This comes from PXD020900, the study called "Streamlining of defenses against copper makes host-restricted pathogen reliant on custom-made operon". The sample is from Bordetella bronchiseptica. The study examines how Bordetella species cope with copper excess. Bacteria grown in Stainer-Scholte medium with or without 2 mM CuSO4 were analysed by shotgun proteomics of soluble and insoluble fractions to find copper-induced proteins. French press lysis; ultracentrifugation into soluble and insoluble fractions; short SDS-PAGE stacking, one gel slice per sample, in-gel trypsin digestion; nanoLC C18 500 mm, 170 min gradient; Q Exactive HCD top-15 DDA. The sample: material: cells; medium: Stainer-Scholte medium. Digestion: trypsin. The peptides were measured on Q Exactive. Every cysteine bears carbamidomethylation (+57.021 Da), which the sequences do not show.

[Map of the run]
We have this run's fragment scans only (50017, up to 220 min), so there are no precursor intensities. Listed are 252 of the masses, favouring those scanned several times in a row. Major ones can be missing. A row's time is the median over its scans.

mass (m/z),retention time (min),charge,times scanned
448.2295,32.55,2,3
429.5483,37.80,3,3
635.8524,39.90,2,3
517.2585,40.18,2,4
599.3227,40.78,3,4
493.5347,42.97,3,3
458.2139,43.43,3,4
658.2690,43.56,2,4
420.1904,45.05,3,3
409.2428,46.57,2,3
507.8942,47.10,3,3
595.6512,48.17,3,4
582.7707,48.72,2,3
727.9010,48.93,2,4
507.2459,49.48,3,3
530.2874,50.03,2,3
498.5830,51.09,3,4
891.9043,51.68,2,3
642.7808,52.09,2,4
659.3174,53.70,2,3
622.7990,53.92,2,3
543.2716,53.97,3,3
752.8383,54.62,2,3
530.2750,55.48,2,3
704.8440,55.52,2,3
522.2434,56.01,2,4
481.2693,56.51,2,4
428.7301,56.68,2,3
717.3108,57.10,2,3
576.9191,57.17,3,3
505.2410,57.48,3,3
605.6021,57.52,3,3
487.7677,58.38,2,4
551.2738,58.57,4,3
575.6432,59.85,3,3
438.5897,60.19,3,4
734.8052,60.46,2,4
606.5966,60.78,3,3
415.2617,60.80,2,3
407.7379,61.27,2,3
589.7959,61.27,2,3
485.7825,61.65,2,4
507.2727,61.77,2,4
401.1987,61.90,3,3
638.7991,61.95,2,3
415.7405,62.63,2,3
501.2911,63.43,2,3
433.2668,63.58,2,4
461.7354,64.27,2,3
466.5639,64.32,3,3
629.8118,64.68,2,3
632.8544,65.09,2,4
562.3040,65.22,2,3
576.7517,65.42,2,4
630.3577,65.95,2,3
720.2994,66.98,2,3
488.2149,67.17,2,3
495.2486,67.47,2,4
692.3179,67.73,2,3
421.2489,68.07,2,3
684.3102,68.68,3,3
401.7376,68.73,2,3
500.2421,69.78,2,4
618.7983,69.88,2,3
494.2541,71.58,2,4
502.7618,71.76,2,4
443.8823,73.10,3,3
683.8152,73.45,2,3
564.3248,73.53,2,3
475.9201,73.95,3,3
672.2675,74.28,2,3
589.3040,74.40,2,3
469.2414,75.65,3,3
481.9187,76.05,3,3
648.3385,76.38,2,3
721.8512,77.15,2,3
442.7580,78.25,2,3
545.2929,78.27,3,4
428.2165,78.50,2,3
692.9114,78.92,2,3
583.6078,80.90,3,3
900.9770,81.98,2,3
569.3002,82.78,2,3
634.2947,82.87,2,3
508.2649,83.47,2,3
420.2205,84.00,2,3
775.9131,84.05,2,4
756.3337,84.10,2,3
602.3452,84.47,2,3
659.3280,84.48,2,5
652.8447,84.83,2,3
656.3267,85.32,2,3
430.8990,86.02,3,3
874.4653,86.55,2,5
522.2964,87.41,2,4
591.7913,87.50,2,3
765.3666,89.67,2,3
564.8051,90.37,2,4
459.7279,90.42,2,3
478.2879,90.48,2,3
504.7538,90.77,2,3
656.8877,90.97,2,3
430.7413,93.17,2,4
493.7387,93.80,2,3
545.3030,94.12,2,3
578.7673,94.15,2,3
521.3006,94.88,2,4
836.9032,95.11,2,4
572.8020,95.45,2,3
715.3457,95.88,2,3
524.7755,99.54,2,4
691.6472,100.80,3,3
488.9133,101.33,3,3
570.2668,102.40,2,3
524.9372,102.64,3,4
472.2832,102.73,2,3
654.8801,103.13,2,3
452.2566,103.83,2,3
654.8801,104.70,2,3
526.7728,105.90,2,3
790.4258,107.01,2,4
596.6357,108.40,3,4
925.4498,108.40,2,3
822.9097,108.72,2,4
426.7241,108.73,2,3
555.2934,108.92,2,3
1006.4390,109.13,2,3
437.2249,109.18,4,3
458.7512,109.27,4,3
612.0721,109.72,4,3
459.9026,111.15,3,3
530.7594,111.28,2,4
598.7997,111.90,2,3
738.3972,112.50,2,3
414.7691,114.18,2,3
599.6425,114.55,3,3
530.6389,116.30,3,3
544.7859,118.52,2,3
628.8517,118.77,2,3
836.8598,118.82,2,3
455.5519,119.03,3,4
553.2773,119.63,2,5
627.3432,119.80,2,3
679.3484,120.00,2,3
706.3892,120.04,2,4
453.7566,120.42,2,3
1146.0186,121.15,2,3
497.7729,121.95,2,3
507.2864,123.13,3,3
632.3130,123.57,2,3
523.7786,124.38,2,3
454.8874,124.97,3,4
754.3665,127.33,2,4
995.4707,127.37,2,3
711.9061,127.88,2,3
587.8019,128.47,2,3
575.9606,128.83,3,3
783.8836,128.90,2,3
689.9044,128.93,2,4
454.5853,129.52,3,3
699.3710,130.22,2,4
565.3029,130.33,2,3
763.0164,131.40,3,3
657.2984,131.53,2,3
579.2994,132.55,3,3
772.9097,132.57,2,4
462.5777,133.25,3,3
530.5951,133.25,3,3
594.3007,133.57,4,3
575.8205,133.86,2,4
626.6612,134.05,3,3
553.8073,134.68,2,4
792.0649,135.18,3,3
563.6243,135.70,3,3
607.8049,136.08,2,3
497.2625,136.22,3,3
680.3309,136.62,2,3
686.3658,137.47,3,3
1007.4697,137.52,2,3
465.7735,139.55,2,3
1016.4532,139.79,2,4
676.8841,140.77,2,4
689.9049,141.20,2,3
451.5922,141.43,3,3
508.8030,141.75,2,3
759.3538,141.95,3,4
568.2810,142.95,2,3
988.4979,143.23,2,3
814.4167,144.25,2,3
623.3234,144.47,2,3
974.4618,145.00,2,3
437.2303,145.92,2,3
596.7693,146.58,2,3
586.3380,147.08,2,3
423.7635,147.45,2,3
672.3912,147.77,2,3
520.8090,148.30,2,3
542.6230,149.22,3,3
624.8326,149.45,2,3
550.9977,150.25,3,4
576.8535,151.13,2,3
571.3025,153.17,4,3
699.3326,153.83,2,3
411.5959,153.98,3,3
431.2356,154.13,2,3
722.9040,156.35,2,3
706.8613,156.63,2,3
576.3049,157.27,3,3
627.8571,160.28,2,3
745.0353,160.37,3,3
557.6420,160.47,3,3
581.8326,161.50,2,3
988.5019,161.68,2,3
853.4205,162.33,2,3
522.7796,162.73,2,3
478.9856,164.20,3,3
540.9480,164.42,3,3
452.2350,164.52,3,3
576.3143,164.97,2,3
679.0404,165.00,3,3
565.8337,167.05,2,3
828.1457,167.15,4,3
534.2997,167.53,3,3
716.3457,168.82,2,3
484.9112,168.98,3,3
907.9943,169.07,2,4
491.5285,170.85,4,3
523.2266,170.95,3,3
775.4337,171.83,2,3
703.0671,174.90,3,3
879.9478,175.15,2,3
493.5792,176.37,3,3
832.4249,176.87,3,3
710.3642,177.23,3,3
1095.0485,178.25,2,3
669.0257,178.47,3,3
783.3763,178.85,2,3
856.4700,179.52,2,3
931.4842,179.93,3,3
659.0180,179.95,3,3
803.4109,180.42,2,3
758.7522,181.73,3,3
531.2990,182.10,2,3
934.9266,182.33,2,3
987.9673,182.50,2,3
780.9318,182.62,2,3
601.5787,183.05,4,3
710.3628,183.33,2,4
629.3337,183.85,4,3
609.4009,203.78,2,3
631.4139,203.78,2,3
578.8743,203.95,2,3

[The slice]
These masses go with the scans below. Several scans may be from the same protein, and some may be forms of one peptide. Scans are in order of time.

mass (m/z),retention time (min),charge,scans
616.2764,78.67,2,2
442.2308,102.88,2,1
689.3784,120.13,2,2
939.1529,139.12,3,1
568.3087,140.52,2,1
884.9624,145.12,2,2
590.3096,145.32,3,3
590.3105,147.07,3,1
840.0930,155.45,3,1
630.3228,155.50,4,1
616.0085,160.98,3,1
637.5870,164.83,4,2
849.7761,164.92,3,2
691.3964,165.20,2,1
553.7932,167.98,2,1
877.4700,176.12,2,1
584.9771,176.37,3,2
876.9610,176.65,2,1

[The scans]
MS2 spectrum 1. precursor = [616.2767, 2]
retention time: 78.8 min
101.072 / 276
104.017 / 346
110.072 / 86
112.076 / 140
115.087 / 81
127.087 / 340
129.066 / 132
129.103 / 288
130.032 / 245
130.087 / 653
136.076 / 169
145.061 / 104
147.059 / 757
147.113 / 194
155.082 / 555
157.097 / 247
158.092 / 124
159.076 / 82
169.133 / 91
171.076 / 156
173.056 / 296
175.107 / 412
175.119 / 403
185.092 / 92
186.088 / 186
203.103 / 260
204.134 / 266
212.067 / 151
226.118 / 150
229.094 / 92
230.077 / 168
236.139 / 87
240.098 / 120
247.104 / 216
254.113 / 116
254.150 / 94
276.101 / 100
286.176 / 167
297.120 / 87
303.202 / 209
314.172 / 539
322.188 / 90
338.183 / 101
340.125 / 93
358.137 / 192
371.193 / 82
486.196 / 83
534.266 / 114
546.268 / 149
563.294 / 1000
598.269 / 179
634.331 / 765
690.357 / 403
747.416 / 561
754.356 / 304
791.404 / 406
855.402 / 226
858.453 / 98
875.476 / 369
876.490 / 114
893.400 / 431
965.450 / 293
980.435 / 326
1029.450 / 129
Peak labels: none made
Proposed peptides: none found
Seems to contain ions of: DGGQQLAPQYR/2 at m/z 616.80, with b2+ 173.056, y1+ 175.119, b3+ 230.077, y2+ 338.183, b4+ 358.137, b5+ 486.196, y4+ 563.294, y5+ 634.331, y6+ 747.416, y7+ 875.476

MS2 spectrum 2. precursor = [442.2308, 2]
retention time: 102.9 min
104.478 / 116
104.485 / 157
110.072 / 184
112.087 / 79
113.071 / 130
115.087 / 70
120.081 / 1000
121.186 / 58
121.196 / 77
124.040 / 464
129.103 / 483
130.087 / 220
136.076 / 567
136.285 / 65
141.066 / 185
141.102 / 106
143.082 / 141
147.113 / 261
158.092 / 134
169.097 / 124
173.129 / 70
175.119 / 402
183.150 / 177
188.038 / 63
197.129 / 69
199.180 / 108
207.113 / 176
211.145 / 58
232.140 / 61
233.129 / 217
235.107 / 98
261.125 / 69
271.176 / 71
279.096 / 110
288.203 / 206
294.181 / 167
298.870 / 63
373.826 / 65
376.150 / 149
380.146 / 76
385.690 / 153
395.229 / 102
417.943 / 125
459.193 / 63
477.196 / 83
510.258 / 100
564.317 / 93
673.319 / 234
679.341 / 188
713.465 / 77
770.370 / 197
Peak labels:
y1+ +K	147.113
y2+ +F	294.181
y3+ +T	395.229
y4+ +D	510.258
y5+ +Y	673.319
y6+ +P	770.370
y6++	385.690
b2+ +LP	211.145
y1-H2O+	129.103
y1-NH3+	130.087
a2+	183.150
internal PYD	376.150
internal YDT	380.146
internal PYDT	477.196
imm F	120.081
imm Y	136.076
Proposed peptides:
#1 LPYDTFK (99%)
Protein: Tripartite tricarboxylate transporter family receptor (L490_4003, A0ABR4RAA5)

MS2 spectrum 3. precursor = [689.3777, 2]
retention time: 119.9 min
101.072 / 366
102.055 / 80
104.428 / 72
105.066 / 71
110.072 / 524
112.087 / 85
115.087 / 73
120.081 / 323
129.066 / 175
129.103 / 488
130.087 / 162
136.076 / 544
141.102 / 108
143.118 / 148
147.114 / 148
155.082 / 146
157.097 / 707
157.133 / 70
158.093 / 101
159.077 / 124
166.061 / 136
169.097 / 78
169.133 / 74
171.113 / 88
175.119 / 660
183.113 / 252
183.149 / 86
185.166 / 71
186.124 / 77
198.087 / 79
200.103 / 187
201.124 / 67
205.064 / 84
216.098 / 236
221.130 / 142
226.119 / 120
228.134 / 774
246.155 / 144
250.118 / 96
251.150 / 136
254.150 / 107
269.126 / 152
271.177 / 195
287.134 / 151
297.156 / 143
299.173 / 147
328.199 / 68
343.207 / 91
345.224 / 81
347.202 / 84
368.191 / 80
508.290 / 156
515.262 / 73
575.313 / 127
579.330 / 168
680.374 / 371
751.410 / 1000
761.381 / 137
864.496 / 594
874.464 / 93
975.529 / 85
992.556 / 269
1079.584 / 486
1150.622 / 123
Peak labels:
y1+ +R	175.119
y2+ +A	246.155
y3+ +V	345.224
y4+ +Y	508.290
y5+ +A	579.330
y6+ +T	680.374
y7+ +A	751.410
y8+ +I	864.496
y9+ +Q	992.556
y10+ +S	1079.584
y11+ +A	1150.622
b2+ +VG	157.097
b3+ +A	228.134
b4+ +A	299.173
y1-NH3+	158.093
y3-NH3+	328.199
y9-NH3+	975.529
b5-H2O+	368.191
a2+	129.103
a4+	271.177
internal GA	129.066
internal VA-CO	143.118
internal AS	159.077
internal VA	171.113
internal SQ-H2O	198.087
internal GAA	200.103
internal SQ	216.098
internal ASQ-H2O	269.126
internal ASQ	287.134
imm Q	101.072
imm R-NH3	112.087
imm Y	136.076
Proposed peptides:
#1 VGAASQIATAYVAR (99%)
Protein: Tripartite tricarboxylate transporter family receptor (L490_4003, A0ABR4RAA5)

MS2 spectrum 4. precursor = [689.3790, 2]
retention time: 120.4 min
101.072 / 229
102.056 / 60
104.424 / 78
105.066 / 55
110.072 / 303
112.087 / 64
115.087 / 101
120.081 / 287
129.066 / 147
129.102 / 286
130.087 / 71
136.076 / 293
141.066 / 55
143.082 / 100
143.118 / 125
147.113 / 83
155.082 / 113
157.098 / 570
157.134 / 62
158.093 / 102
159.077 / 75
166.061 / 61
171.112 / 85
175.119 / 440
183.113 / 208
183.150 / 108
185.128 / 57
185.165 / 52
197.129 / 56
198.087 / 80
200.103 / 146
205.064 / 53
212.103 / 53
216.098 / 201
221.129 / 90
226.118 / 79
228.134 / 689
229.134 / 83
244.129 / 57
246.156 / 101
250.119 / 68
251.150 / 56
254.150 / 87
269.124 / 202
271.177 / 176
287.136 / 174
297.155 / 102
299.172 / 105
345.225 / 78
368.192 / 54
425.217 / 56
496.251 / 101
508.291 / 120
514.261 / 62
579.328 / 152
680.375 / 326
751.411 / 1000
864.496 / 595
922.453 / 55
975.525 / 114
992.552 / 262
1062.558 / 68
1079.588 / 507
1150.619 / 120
The same precursor as scan 3. The peaks in common include that scan's y4+, y5+, y6+, y7+, y8+, y9+, y10+ and y11+.
Peak labels:
y1+ +R	175.119
y2+ +A	246.156
y3+ +V	345.225
y4+ +Y	508.291
y5+ +A	579.328
y6+ +T	680.375
y7+ +A	751.411
y8+ +I	864.496
y9+ +Q	992.552
y10+ +S	1079.588
y11+ +A	1150.619
b2+ +VG	157.098
b3+ +A	228.134
b4+ +A	299.172
b6+ +SQ	514.261
y1-NH3+	158.093
y9-NH3+	975.525
y10-NH3+	1062.558
b5-H2O+	368.192
b6-H2O+	496.251
a2+	129.102
a4+	271.177
internal AA-CO	115.087
internal GA	129.066
internal AS-H2O	141.066
internal AA	143.082
internal VA-CO	143.118
internal IA-CO	157.134
internal AS	159.077
internal VA	171.112
internal IA	185.128
internal SQ-H2O	198.087
internal GAA	200.103
internal SQ	216.098
internal ATA-H2O	226.118
internal ATA	244.129
internal ASQ-H2O	269.124
internal ASQ	287.136
imm Q	101.072
imm R-NH3	112.087
imm Y	136.076
Proposed peptides:
#1 VGAASQIATAYVAR (99%)
Protein: Tripartite tricarboxylate transporter family receptor (L490_4003, A0ABR4RAA5)

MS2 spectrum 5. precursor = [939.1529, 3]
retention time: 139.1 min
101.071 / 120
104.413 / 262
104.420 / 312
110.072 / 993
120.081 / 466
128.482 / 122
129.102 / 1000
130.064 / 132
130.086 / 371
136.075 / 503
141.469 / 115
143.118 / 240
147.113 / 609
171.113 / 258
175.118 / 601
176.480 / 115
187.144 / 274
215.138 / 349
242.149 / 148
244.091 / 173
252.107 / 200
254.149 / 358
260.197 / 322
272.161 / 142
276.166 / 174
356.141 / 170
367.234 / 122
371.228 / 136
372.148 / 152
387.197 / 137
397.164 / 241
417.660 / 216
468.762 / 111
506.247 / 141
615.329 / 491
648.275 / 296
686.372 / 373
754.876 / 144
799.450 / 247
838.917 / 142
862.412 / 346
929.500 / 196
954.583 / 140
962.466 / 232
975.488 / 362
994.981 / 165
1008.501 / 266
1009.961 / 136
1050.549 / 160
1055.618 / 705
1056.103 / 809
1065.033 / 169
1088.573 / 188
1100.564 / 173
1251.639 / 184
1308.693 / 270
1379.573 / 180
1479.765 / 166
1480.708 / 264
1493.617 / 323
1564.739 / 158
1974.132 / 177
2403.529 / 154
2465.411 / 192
Peak labels:
y1+ +K	147.113
y2+ +L	260.197
y5+ +PEE	615.329
y6+ +A	686.372
y7+ +L	799.450
y8++ +H	468.762
y9+ +N	1050.549
b8+	929.500
b19++	1008.501
b20++ +L	1065.033
b21++ +A	1100.564
y1-H2O+	129.102
y1-NH3+	130.086
y3-H2O+	371.228
imm H	110.072
imm F	120.081
imm Y	136.075
Proposed peptides:
#1 KRPANTFNYASTGVGSLNHLAPEELK picked at isotope +1 (90%)
Protein: Tripartite tricarboxylate transporter family receptor (L490_4003, A0ABR4RAA5)

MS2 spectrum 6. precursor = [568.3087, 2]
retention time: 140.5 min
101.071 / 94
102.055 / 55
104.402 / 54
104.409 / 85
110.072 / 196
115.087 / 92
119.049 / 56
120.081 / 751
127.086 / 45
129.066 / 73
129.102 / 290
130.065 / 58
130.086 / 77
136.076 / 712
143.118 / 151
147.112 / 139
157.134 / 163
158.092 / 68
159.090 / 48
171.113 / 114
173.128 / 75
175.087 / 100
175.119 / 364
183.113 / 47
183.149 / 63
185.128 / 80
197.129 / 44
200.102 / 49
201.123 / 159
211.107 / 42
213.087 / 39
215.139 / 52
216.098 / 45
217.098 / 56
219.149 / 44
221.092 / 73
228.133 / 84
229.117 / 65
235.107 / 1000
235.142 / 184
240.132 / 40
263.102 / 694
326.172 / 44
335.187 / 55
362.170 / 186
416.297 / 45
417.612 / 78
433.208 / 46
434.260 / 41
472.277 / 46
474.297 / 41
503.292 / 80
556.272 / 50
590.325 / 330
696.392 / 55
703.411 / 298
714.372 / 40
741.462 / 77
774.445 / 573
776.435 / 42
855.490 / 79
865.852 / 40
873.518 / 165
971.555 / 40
Peak labels:
y1+ +R	175.119
y4+ +QTV	503.292
y5+ +S	590.325
y6+ +I	703.411
y7+ +A	774.445
y8+ +V	873.518
b2+ +DF	263.102
b3+ +V	362.170
b4+ +A	433.208
y1-NH3+	158.092
a2+	235.107
internal VA-CO	143.118
internal AI-CO	157.134
internal VA	171.113
internal IS-CO	173.128
internal IS-H2O	183.113
internal AI	185.128
internal IS	201.123
internal SQ	216.098
imm Q	101.071
imm F	120.081
Proposed peptides:
#1 DFVAISQTVR (99%)
Protein: Tripartite tricarboxylate transporter family receptor (L490_4003, A0ABR4RAA5)

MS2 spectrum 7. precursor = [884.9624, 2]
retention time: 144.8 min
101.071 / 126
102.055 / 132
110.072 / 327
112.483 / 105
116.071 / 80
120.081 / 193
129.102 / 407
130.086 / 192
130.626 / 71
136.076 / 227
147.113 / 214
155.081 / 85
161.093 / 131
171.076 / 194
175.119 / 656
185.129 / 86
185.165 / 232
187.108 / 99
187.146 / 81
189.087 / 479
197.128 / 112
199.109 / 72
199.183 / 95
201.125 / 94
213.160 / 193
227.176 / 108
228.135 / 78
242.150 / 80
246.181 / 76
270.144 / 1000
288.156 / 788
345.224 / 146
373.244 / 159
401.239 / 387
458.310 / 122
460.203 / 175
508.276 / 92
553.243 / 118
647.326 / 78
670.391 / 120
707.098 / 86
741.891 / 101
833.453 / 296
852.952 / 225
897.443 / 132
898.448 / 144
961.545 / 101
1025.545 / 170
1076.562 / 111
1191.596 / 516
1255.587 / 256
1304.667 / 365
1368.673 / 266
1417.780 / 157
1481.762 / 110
Peak labels:
y1+ +R	175.119
y3+ +AV	345.224
y4+ +L	458.310
y7+ +YM(ox)E	897.443
y8+ +K	1025.545
y10+ +DD	1255.587
y11+ +I	1368.673
y12+ +I	1481.762
b2+ +TS	189.087
b3+ +V	288.156
b4+ +I	401.239
y6-CH4SO+	670.391
y7-CH4SO+	833.453
y8-CH4SO+	961.545
y10-CH4SO+	1191.596
b2-H2O+	171.076
b3-H2O+	270.144
a2+	161.093
a4+	373.244
internal LA	185.129
internal VI-CO	185.165
internal SV	187.108
internal VI	213.160
internal II	227.176
imm E	102.055
imm Y	136.076
y7+ isotope	898.448
Proposed peptides:
#1 TSVIIDDKYM(ox)ELAVR (99%)
Protein: Aspartokinase (L490_1512, A0ABR4R9W2)

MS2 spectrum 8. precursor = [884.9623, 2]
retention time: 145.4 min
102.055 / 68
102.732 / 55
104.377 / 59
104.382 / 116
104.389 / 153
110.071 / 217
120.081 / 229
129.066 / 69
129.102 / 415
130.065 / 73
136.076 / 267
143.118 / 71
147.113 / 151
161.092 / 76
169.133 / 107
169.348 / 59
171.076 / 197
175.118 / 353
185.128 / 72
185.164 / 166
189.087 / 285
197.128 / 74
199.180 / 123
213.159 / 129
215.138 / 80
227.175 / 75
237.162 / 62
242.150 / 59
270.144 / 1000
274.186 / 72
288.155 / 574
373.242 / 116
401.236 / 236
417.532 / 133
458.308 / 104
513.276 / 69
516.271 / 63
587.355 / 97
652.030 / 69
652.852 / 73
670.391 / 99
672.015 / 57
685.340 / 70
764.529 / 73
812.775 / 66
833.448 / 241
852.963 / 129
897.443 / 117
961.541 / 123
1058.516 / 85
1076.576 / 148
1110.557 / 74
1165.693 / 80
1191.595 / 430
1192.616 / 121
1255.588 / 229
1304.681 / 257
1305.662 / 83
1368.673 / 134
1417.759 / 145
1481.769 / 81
Same precursor as scan 7. Recurring here: scan 7's b3+, b4+, y1+, y4+, y7+, y10+, y11+ and y12+.
Peak labels:
y1+ +R	175.118
y2+ +V	274.186
y4+ +LA	458.308
y5+ +E	587.355
y7+ +YM(ox)	897.443
y8++ +K	513.276
y10+ +DD	1255.588
y11+ +I	1368.673
y12+ +I	1481.769
b2+ +TS	189.087
b3+ +V	288.155
b4+ +I	401.236
y6-CH4SO+	670.391
y7-CH4SO+	833.448
y8-CH4SO+	961.541
y9-CH4SO+	1076.576
y10-CH4SO+	1191.595
y11-CH4SO+	1304.681
y12-CH4SO+	1417.759
b2-H2O+	171.076
b3-H2O+	270.144
a2+	161.092
a4+	373.242
precursor-CH4SO++	852.963
internal LA	185.128
internal VI-CO	185.164
internal II-CO	199.180
internal VI	213.159
internal II	227.175
imm E	102.055
imm Y	136.076
Proposed peptides:
#1 TSVIIDDKYM(ox)ELAVR (99%)
Protein: Aspartokinase (L490_1512, A0ABR4R9W2)

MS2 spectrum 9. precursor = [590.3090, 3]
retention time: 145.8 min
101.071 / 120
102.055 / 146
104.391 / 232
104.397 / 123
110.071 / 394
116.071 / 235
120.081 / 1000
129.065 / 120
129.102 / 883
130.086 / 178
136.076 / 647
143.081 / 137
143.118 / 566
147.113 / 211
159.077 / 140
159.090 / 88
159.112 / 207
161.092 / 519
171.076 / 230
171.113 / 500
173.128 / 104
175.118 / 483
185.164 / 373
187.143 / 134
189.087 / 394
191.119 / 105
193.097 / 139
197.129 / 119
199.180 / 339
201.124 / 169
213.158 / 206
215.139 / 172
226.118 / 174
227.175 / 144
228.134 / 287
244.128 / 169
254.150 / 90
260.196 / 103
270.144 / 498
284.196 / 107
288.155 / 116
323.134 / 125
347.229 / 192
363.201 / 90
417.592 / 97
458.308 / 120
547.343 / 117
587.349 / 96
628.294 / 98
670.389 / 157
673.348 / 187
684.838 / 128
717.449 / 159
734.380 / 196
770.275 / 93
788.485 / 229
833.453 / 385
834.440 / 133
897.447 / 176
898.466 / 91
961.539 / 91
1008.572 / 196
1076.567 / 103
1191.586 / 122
Same neutral mass as scan 8, in a different charge state and at about the same time. The peaks in common include scan 8's b2+, b3+, y1+, y4+, y5+ and y7+.
Peak labels:
y1+ +R	175.118
y4+ +LAV	458.308
y5+ +E	587.349
y6+ +M(ox)	734.380
y7+ +Y	897.447
y10++ +DDK	628.294
y11++ +I	684.838
y14++ +SVI	834.440
b2+ +TS	189.087
b3+ +V	288.155
y6-CH4SO+	670.389
y7-CH4SO+	833.453
y8-CH4SO+	961.539
y9-CH4SO+	1076.567
b2-H2O+	171.076
b3-H2O+	270.144
a2+	161.092
internal LAV	284.196
imm E	102.055
imm Y	136.076
Proposed peptides:
#1 TSVIIDDKYM(ox)ELAVR (99%)
Protein: Aspartokinase (L490_1512, A0ABR4R9W2)

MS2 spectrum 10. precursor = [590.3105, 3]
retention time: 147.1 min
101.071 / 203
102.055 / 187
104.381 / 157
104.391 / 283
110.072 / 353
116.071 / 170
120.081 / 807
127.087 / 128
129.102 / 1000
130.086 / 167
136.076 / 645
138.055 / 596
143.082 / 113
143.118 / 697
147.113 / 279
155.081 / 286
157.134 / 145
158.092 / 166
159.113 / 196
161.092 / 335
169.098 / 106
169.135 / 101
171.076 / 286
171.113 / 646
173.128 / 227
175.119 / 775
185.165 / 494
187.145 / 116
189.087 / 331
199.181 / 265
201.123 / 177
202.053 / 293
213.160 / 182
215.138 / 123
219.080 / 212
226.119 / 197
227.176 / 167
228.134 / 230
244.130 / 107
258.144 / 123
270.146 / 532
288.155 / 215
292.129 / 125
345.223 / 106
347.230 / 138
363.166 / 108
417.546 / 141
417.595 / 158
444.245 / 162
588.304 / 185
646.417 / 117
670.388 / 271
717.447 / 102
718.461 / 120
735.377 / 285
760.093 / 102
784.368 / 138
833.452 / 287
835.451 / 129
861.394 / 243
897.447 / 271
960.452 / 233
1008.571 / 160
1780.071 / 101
The same neutral mass as scan 8, in a different charge state, but 2 min later. Shared peaks include that scan's b2+, b3+, y1+ and y7+.
Peak labels:
y1+ +R	175.119
y3+ +AV	345.223
y7+	897.447
b2+ +TS	189.087
b3+ +V	288.155
y1-NH3+	158.092
y6-CH4SO+	670.388
y7-CH4SO+	833.452
b2-H2O+	171.076
b3-H2O+	270.146
a2+	161.092
imm E	102.055
imm Y	136.076
Proposed peptides:
#1 TSVIIDDKYM(ox)ELAVR (90%)
Protein: Aspartokinase (L490_1512, A0ABR4R9W2)

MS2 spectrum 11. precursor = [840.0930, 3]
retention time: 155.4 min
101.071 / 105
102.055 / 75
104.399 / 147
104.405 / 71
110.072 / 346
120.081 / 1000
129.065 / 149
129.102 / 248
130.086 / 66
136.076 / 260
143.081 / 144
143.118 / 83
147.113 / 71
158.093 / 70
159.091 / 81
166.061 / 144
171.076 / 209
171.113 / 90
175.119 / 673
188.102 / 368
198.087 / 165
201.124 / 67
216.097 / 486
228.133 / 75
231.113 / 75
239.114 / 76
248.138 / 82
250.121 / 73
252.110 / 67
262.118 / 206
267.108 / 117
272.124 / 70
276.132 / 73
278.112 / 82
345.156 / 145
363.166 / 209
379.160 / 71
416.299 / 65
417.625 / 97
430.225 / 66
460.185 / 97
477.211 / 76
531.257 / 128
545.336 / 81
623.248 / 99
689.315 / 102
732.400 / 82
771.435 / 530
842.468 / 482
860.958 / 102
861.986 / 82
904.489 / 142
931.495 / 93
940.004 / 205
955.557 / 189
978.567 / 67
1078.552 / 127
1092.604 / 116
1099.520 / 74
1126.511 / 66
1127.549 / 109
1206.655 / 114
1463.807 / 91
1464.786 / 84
Peak labels:
y1+ +R	175.119
y3+ +LK	416.299
y4+ +E	545.336
y6+ +PE	771.435
y7+ +A	842.468
y8+ +L	955.557
y9+ +H	1092.604
y10+ +N	1206.655
y13+ +GSL	1463.807
y13++	732.400
y16++ +TGV	860.958
y17++ +S	904.489
y18++ +A	940.004
y20++ +NY	1078.552
b2+ +NT	216.097
b3+ +F	363.166
b4+ +N	477.211
y1-NH3+	158.093
y18-NH3++	931.495
b2-H2O+	198.087
b3-H2O+	345.156
b4-NH3+	460.185
b5-NH3+	623.248
b21-H2O++	1099.520
a2+	188.102
internal SL	201.124
internal LN	228.133
internal NH	252.110
internal FN	262.118
internal NY	278.112
imm E	102.055
imm H	110.072
imm F	120.081
imm Y	136.076
Proposed peptides:
#1 NTFNYASTGVGSLNHLAPEELKR (99%)
Protein: Tripartite tricarboxylate transporter family receptor (L490_4003, A0ABR4RAA5)

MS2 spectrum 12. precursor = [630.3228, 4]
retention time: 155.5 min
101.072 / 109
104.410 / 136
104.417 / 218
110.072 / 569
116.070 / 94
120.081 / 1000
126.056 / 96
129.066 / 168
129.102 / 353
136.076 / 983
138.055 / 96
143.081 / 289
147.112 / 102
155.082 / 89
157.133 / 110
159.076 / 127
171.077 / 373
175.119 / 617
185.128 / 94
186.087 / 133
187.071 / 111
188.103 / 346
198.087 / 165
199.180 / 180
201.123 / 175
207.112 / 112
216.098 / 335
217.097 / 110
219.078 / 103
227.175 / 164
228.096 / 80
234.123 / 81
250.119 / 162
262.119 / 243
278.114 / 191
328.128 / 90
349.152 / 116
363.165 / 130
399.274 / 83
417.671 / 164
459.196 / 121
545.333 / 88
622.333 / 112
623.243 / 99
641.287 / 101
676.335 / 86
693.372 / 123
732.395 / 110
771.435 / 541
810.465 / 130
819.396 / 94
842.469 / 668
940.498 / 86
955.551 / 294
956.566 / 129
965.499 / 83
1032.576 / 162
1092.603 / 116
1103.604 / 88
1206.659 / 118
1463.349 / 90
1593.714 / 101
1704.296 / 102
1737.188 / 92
Same neutral mass as scan 11, at another charge and at about the same time. Recurring here: that scan's y1+, y4+, y6+, y7+, y8+, y9+, y10+ and y13++.
Peak labels:
y1+ +R	175.119
y4+ +ELK	545.333
y6+ +PE	771.435
y7+ +A	842.469
y8+ +L	955.551
y9+ +H	1092.603
y10+ +N	1206.659
y13++ +GSL	732.395
b2+ +NT	216.098
b3+ +F	363.165
y3-NH3+	399.274
b2-H2O+	198.087
b4-H2O+	459.196
b5-NH3+	623.243
a2+	188.103
internal LA-CO	157.133
internal AS	159.076
internal LA	185.128
internal SL	201.123
internal FN-CO	234.123
internal NY-CO	250.119
internal FN	262.119
internal NY	278.114
internal NYA	349.152
imm H	110.072
imm F	120.081
imm Y	136.076
Proposed peptides:
#1 NTFNYASTGVGSLNHLAPEELKR (90%)
Protein: Tripartite tricarboxylate transporter family receptor (L490_4003, A0ABR4RAA5)

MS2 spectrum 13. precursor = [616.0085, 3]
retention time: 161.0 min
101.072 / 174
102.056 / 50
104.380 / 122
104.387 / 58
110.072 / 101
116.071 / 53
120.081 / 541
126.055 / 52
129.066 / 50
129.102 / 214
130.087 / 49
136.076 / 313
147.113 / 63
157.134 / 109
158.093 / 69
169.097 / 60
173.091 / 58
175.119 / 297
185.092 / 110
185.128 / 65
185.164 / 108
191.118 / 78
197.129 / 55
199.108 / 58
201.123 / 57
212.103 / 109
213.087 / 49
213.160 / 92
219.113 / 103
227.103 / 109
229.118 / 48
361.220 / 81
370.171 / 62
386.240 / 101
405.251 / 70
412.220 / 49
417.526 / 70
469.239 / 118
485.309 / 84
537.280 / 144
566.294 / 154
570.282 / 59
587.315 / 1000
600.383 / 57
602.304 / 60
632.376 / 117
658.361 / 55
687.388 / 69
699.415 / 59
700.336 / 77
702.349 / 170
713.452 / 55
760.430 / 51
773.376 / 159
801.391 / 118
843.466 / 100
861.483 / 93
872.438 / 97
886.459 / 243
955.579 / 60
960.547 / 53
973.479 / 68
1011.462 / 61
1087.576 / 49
Peak labels:
y1+ +R	175.119
y3+ +VS	361.220
y5+ +PE	587.315
y6+ +D	702.349
y7+ +A	773.376
y8+ +L	886.459
b5+	485.309
b6+ +F	632.376
b7+ +Q	760.430
b8+ +T	861.483
b9+ +V	960.547
y1-NH3+	158.093
y5-NH3+	570.282
b8-H2O+	843.466
internal LA-CO	157.134
internal TA	173.091
internal LA	185.128
internal VL-CO	185.164
internal AF-CO	191.118
internal PE-CO	199.108
internal TV	201.123
internal DP	213.087
internal VL	213.160
internal AF	219.113
internal PE	227.103
internal EV	229.118
imm Q	101.072
imm E	102.056
imm F	120.081
Proposed peptides:
#1 KLTAAFQTVLADPEVSR (99%)
Protein: Tripartite tricarboxylate transporter family receptor (L490_4003, A0ABR4RAA5)
Likely co-fragmented peptide: SPNAVPPPLTATYYAQR/3 at m/z 615.99, with b2+ 185.092, b4+ 370.171, b5+ 469.239, y4+ 537.280, b6+ 566.294, y5+ 700.336, y6+ 801.391, y8+ 973.479

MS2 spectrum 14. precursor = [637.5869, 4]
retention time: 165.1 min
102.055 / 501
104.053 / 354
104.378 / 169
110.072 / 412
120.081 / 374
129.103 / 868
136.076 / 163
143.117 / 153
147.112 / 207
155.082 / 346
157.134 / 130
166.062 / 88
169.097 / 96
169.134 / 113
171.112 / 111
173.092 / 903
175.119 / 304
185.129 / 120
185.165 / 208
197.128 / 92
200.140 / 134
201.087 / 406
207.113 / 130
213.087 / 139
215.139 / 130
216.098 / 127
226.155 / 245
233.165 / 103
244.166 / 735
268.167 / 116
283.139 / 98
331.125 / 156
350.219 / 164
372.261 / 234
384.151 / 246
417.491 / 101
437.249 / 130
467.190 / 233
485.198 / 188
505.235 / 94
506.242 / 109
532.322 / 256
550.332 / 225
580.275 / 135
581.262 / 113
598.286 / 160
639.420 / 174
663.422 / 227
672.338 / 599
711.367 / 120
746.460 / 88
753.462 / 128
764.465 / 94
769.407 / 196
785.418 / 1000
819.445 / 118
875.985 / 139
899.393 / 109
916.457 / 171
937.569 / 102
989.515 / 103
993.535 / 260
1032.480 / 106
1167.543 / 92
Peak labels:
y1+ +K	147.112
y2+ +P	244.166
y3+ +K	372.261
y6+ +PAV	639.420
y7+ +N	753.462
y14++	769.407
b2+ +AE	201.087
y1-H2O+	129.103
y2-H2O+	226.155
a2+	173.092
internal PAV	268.167
internal NPA	283.139
internal PDGN	384.151
internal PDGNT	485.198
internal PDGNTL	598.286
imm E	102.055
imm H	110.072
imm F	120.081
Proposed peptides:
#1 AEPDGNTLLVSFDNHAINPAVKPK (90%)
Protein: Tripartite tricarboxylate transporter family receptor (L490_4003, A0ABR4RAA5)

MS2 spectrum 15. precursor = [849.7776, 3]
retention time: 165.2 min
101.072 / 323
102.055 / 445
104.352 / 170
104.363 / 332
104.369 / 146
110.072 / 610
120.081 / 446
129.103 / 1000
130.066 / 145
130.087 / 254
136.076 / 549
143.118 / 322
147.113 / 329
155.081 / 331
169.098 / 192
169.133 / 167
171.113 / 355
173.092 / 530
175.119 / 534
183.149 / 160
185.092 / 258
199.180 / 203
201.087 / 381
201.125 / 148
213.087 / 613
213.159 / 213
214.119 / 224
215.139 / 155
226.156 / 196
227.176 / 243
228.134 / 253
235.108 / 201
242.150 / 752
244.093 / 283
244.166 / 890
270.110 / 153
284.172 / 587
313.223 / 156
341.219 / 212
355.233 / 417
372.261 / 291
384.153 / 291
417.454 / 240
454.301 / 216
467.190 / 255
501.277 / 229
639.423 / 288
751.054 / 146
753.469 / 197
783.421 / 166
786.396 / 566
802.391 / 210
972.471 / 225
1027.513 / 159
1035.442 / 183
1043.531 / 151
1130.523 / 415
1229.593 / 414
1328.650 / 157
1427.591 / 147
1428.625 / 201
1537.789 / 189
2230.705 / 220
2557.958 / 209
Same neutral mass as scan 14, at another charge and at about the same time. The peaks in common include that scan's b2+, y1+, y2+, y3+, y6+ and y7+.
Peak labels:
y1+ +K	147.113
y2+ +P	244.166
y3+ +K	372.261
y6+ +PAV	639.423
y7+ +N	753.469
b2+ +AE	201.087
y1-H2O+	129.103
y1-NH3+	130.087
y2-H2O+	226.156
y3-NH3+	355.233
y4-NH3+	454.301
a2+	173.092
internal PDG	270.110
internal PDGN	384.153
imm E	102.055
imm H	110.072
imm F	120.081
Proposed peptides:
#1 AEPDGNTLLVSFDNHAINPAVKPK (90%)
Protein: Tripartite tricarboxylate transporter family receptor (L490_4003, A0ABR4RAA5)

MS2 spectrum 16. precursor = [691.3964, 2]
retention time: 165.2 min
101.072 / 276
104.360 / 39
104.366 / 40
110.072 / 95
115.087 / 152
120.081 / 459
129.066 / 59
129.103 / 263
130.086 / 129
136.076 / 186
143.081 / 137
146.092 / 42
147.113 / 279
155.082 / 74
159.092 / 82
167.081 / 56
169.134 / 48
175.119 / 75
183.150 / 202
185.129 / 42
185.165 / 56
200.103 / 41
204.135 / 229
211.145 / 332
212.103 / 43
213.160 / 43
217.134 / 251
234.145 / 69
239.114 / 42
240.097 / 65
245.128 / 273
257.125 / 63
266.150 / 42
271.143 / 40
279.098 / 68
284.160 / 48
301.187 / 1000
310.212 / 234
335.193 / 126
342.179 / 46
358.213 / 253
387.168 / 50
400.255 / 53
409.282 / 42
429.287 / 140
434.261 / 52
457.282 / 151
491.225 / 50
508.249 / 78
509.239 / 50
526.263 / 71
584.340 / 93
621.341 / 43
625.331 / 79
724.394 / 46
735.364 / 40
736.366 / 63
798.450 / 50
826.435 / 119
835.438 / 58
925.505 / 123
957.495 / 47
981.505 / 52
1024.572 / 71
Peak labels:
y1+ +K	147.113
y2+ +G	204.135
y3+ +P	301.187
y4+ +V	400.255
y6+ +PS	584.340
y9+ +GAN	826.435
y10+ +V	925.505
y11+ +V	1024.572
b2+ +FP	245.128
b3+ +L	358.213
b4+ +V	457.282
b8+	798.450
y1-H2O+	129.103
y1-NH3+	130.086
y3-NH3+	284.160
a2+	217.134
a4+	429.287
internal GA-CO	101.072
internal GA	129.066
internal PG	155.082
internal PL-CO	183.150
internal LV-CO	185.165
internal PL	211.145
internal NP	212.103
internal LV	213.160
internal PLV	310.212
internal VGAN	342.179
internal PLVV	409.282
imm F	120.081
Proposed peptides:
#1 FPLVVGANPSVPGK (99%)
Protein: Tripartite tricarboxylate transporter family receptor (L490_4003, A0ABR4RAA5)
Likely co-fragmented peptide: AAQQFVDWVTSK/2 at m/z 690.35, with b2+ 143.081, y2+ 234.145, y3+ 335.193, y4+ 434.261, y6+ 735.364, y8+ 981.505

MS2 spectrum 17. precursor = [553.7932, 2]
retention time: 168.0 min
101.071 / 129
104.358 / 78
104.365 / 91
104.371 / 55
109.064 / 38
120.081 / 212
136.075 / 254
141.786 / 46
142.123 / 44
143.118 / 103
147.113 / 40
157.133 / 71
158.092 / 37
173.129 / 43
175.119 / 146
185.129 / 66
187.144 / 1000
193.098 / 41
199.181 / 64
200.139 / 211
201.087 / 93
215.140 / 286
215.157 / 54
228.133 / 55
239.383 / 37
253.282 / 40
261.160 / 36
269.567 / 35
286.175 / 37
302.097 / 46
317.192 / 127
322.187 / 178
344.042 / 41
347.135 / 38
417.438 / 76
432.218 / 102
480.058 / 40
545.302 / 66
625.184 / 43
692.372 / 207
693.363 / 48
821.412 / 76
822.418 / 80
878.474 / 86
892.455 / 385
Peak labels:
y1+ +R	175.119
y3+ +AA	317.192
y4+ +D	432.218
y5+ +L	545.302
y6+ +F	692.372
y7+ +E	821.412
y8+ +A	892.455
b2+ +TL	215.140
b3+ +A	286.175
y1-NH3+	158.092
a2+	187.144
internal LA-CO	157.133
internal LA	185.129
internal AE	201.087
internal FL	261.160
imm F	120.081
y7+ isotope	822.418
Proposed peptides:
#1 TLAEFLDAAR (99%)
Protein: Tripartite tricarboxylate transporter family receptor (L490_4003, A0ABR4RAA5)

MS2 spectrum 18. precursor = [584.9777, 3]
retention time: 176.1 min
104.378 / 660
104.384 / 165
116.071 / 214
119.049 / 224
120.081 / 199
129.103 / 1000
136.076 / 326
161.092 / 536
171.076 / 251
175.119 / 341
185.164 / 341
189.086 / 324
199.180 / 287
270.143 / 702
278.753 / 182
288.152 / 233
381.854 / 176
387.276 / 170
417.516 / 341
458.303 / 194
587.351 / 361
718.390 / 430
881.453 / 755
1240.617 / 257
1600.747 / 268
Against scan 9, the neutral mass is about 15.99 Da lighter. The peaks in common include scan 9's b2+, b3+, y1+, y4+ and y5+. Shifted by that mass: scan 9's y6+ to 718.390, y7+ to 881.453.
Peak labels:
y1+ +R	175.119
y4+ +LAV	458.303
y5+ +E	587.351
y6+ +M	718.390
y7+ +Y	881.453
b2+ +TS	189.086
b3+ +V	288.152
b2-H2O+	171.076
b3-H2O+	270.143
a2+	161.092
imm Y	136.076
Proposed peptides:
#1 TSVIIDDKYMELAVR (99%)
Protein: Aspartokinase (L490_1512, A0ABR4R9W2)

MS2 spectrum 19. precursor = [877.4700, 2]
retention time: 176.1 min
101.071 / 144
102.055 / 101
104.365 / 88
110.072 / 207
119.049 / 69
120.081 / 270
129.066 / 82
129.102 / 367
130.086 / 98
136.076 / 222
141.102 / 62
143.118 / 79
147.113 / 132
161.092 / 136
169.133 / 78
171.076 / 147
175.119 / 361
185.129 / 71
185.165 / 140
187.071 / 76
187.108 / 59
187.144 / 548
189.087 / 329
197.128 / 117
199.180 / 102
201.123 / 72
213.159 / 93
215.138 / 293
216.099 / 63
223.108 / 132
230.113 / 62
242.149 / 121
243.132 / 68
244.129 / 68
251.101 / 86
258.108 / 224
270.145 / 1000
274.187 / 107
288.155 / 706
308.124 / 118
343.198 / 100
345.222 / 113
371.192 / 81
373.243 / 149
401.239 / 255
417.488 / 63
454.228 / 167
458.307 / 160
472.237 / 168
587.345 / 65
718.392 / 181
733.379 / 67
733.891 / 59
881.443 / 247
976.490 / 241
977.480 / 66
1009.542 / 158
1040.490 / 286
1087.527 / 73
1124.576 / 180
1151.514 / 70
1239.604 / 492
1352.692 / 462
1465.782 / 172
Peak labels:
y1+ +R	175.119
y2+ +V	274.187
y3+ +A	345.222
y4+ +L	458.307
y5+ +E	587.345
y6+ +M	718.392
y7+ +Y	881.443
y8+ +K	1009.542
y9+ +D	1124.576
y10+ +D	1239.604
y11+ +I	1352.692
y12+ +I	1465.782
b2+ +TS	189.087
b3+ +V	288.155
b4+ +I	401.239
b2-H2O+	171.076
b3-H2O+	270.145
a2+	161.092
a4+	373.243
internal LA	185.129
internal VI-CO	185.165
internal SV	187.108
internal VI	213.159
internal EL-CO	215.138
internal EL	243.132
internal DK	244.129
internal IDDK	472.237
imm E	102.055
imm Y	136.076
Proposed peptides:
#1 TSVIIDDKYMELAVR picked at isotope +1 (99%)
Protein: Aspartokinase (L490_1512, A0ABR4R9W2)

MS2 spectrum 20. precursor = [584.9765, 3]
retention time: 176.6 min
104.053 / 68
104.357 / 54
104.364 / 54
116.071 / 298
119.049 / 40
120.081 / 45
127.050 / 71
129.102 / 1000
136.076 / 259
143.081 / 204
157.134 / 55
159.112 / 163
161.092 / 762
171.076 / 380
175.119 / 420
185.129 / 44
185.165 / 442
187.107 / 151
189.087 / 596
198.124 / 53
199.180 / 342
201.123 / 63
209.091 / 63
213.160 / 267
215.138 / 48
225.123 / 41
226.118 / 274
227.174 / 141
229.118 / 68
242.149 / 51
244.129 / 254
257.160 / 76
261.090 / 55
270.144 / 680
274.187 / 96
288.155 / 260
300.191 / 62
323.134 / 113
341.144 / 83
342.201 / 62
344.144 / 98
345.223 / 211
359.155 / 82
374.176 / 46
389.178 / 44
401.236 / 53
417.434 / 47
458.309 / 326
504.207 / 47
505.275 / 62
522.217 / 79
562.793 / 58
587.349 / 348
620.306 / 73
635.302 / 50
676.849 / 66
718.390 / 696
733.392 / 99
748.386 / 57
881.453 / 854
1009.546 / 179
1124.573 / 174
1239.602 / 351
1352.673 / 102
The same precursor as scan 18. Recurring here: that scan's b2+, b3+, y1+, y4+, y5+, y6+ and y7+.
Peak labels:
y1+ +R	175.119
y2+ +V	274.187
y3+ +A	345.223
y4+ +L	458.309
y5+ +E	587.349
y6+ +M	718.390
y7+ +Y	881.453
y8+ +K	1009.546
y8++	505.275
y9+ +D	1124.573
y9++	562.793
y10+ +D	1239.602
y10++	620.306
y11+ +I	1352.673
y11++	676.849
y12++ +I	733.392
b2+ +TS	189.087
b3+ +V	288.155
b4+ +I	401.236
y2-NH3+	257.160
b2-H2O+	171.076
b3-H2O+	270.144
a2+	161.092
internal LA-CO	157.134
internal SV-CO	159.112
internal LA	185.129
internal VI-CO	185.165
internal SV	187.107
internal II-CO	199.180
internal ID-CO	201.123
internal VI	213.160
internal II	227.174
internal ID	229.118
internal DK	244.129
internal ME	261.090
internal SVI	300.191
internal IID	342.201
internal IDD	344.144
internal DDK	359.155
internal MEL	374.176
internal DDKY	522.217
imm M	104.053
imm Y	136.076
Proposed peptides:
#1 TSVIIDDKYMELAVR (99%)
Protein: Aspartokinase (L490_1512, A0ABR4R9W2)

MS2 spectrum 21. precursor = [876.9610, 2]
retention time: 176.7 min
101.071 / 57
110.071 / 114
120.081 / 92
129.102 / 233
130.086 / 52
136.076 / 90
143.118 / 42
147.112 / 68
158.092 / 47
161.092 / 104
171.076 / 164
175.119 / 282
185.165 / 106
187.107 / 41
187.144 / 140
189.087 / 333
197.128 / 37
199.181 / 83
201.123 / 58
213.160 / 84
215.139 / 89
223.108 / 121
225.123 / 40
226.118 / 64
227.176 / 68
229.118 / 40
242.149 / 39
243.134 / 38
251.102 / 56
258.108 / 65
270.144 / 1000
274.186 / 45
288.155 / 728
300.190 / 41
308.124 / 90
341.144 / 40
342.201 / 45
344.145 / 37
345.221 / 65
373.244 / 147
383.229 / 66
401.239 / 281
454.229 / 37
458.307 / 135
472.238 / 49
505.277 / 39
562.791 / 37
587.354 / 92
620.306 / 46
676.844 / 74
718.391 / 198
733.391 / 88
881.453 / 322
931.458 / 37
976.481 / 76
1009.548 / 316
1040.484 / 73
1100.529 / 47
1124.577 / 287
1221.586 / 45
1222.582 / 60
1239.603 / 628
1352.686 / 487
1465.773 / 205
Same neutral mass as scan 20, in a different charge state and at about the same time. Shared peaks include scan 20's y8++, y9+, y9++, y10+, y10++, y11+, y11++ and y12++.
Peak labels:
y1+ +R	175.119
y2+ +V	274.186
y3+ +A	345.221
y4+ +L	458.307
y5+ +E	587.354
y6+ +M	718.391
y7+ +Y	881.453
y8+ +K	1009.548
y8++	505.277
y9+ +D	1124.577
y9++	562.791
y10+ +D	1239.603
y10++	620.306
y11+ +I	1352.686
y11++	676.844
y12+ +I	1465.773
y12++	733.391
b2+ +TS	189.087
b3+ +V	288.155
b4+ +I	401.239
y1-NH3+	158.092
y10-H2O+	1221.586
y10-NH3+	1222.582
b2-H2O+	171.076
b3-H2O+	270.144
b4-H2O+	383.229
a2+	161.092
a4+	373.244
internal VI-CO	185.165
internal SV	187.107
internal II-CO	199.181
internal ID-CO	201.123
internal VI	213.160
internal EL-CO	215.139
internal EL-H2O	225.123
internal II	227.176
internal ID	229.118
internal EL	243.134
internal SVI	300.190
internal IID	342.201
internal IDD	344.145
internal IDDK	472.238
imm Y	136.076
Proposed peptides:
#1 TSVIIDDKYMELAVR (99%)
Protein: Aspartokinase (L490_1512, A0ABR4R9W2)

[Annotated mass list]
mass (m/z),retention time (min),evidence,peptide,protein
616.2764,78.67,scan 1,no label,-
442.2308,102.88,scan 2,LPYDTFK,Tripartite tricarboxylate transporter family receptor (A0ABR4RAA5)
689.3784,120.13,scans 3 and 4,VGAASQIATAYVAR,Tripartite tricarboxylate transporter family receptor (A0ABR4RAA5)
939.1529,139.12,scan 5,KRPANTFNYASTGVGSLNHLAPEELK picked at isotope +1,Tripartite tricarboxylate transporter family receptor (A0ABR4RAA5)
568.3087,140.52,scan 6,DFVAISQTVR,Tripartite tricarboxylate transporter family receptor (A0ABR4RAA5)
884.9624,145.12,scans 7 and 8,TSVIIDDKYM(ox)ELAVR,Aspartokinase (A0ABR4R9W2)
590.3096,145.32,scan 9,TSVIIDDKYM(ox)ELAVR,Aspartokinase (A0ABR4R9W2)
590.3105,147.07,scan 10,TSVIIDDKYM(ox)ELAVR,Aspartokinase (A0ABR4R9W2)
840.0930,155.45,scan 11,NTFNYASTGVGSLNHLAPEELKR,Tripartite tricarboxylate transporter family receptor (A0ABR4RAA5)
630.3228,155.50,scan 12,NTFNYASTGVGSLNHLAPEELKR,Tripartite tricarboxylate transporter family receptor (A0ABR4RAA5)
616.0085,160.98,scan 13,KLTAAFQTVLADPEVSR,Tripartite tricarboxylate transporter family receptor (A0ABR4RAA5)
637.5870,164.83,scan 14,AEPDGNTLLVSFDNHAINPAVKPK,Tripartite tricarboxylate transporter family receptor (A0ABR4RAA5)
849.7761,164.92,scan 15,AEPDGNTLLVSFDNHAINPAVKPK,Tripartite tricarboxylate transporter family receptor (A0ABR4RAA5)
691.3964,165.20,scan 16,FPLVVGANPSVPGK,Tripartite tricarboxylate transporter family receptor (A0ABR4RAA5)
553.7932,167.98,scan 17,TLAEFLDAAR,Tripartite tricarboxylate transporter family receptor (A0ABR4RAA5)
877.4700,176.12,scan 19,TSVIIDDKYMELAVR picked at isotope +1,Aspartokinase (A0ABR4R9W2)
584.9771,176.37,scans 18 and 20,TSVIIDDKYMELAVR,Aspartokinase (A0ABR4R9W2)
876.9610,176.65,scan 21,TSVIIDDKYMELAVR,Aspartokinase (A0ABR4R9W2)

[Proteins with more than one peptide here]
- Scans 2, 3, 4, 5, 6, 11, 12, 13, 14, 15, 16 and 17: 9 peptides of Tripartite tricarboxylate transporter family receptor (L490_4003, A0ABR4RAA5). These scans cover residues 71-176 and 270-286 of its 327 residues.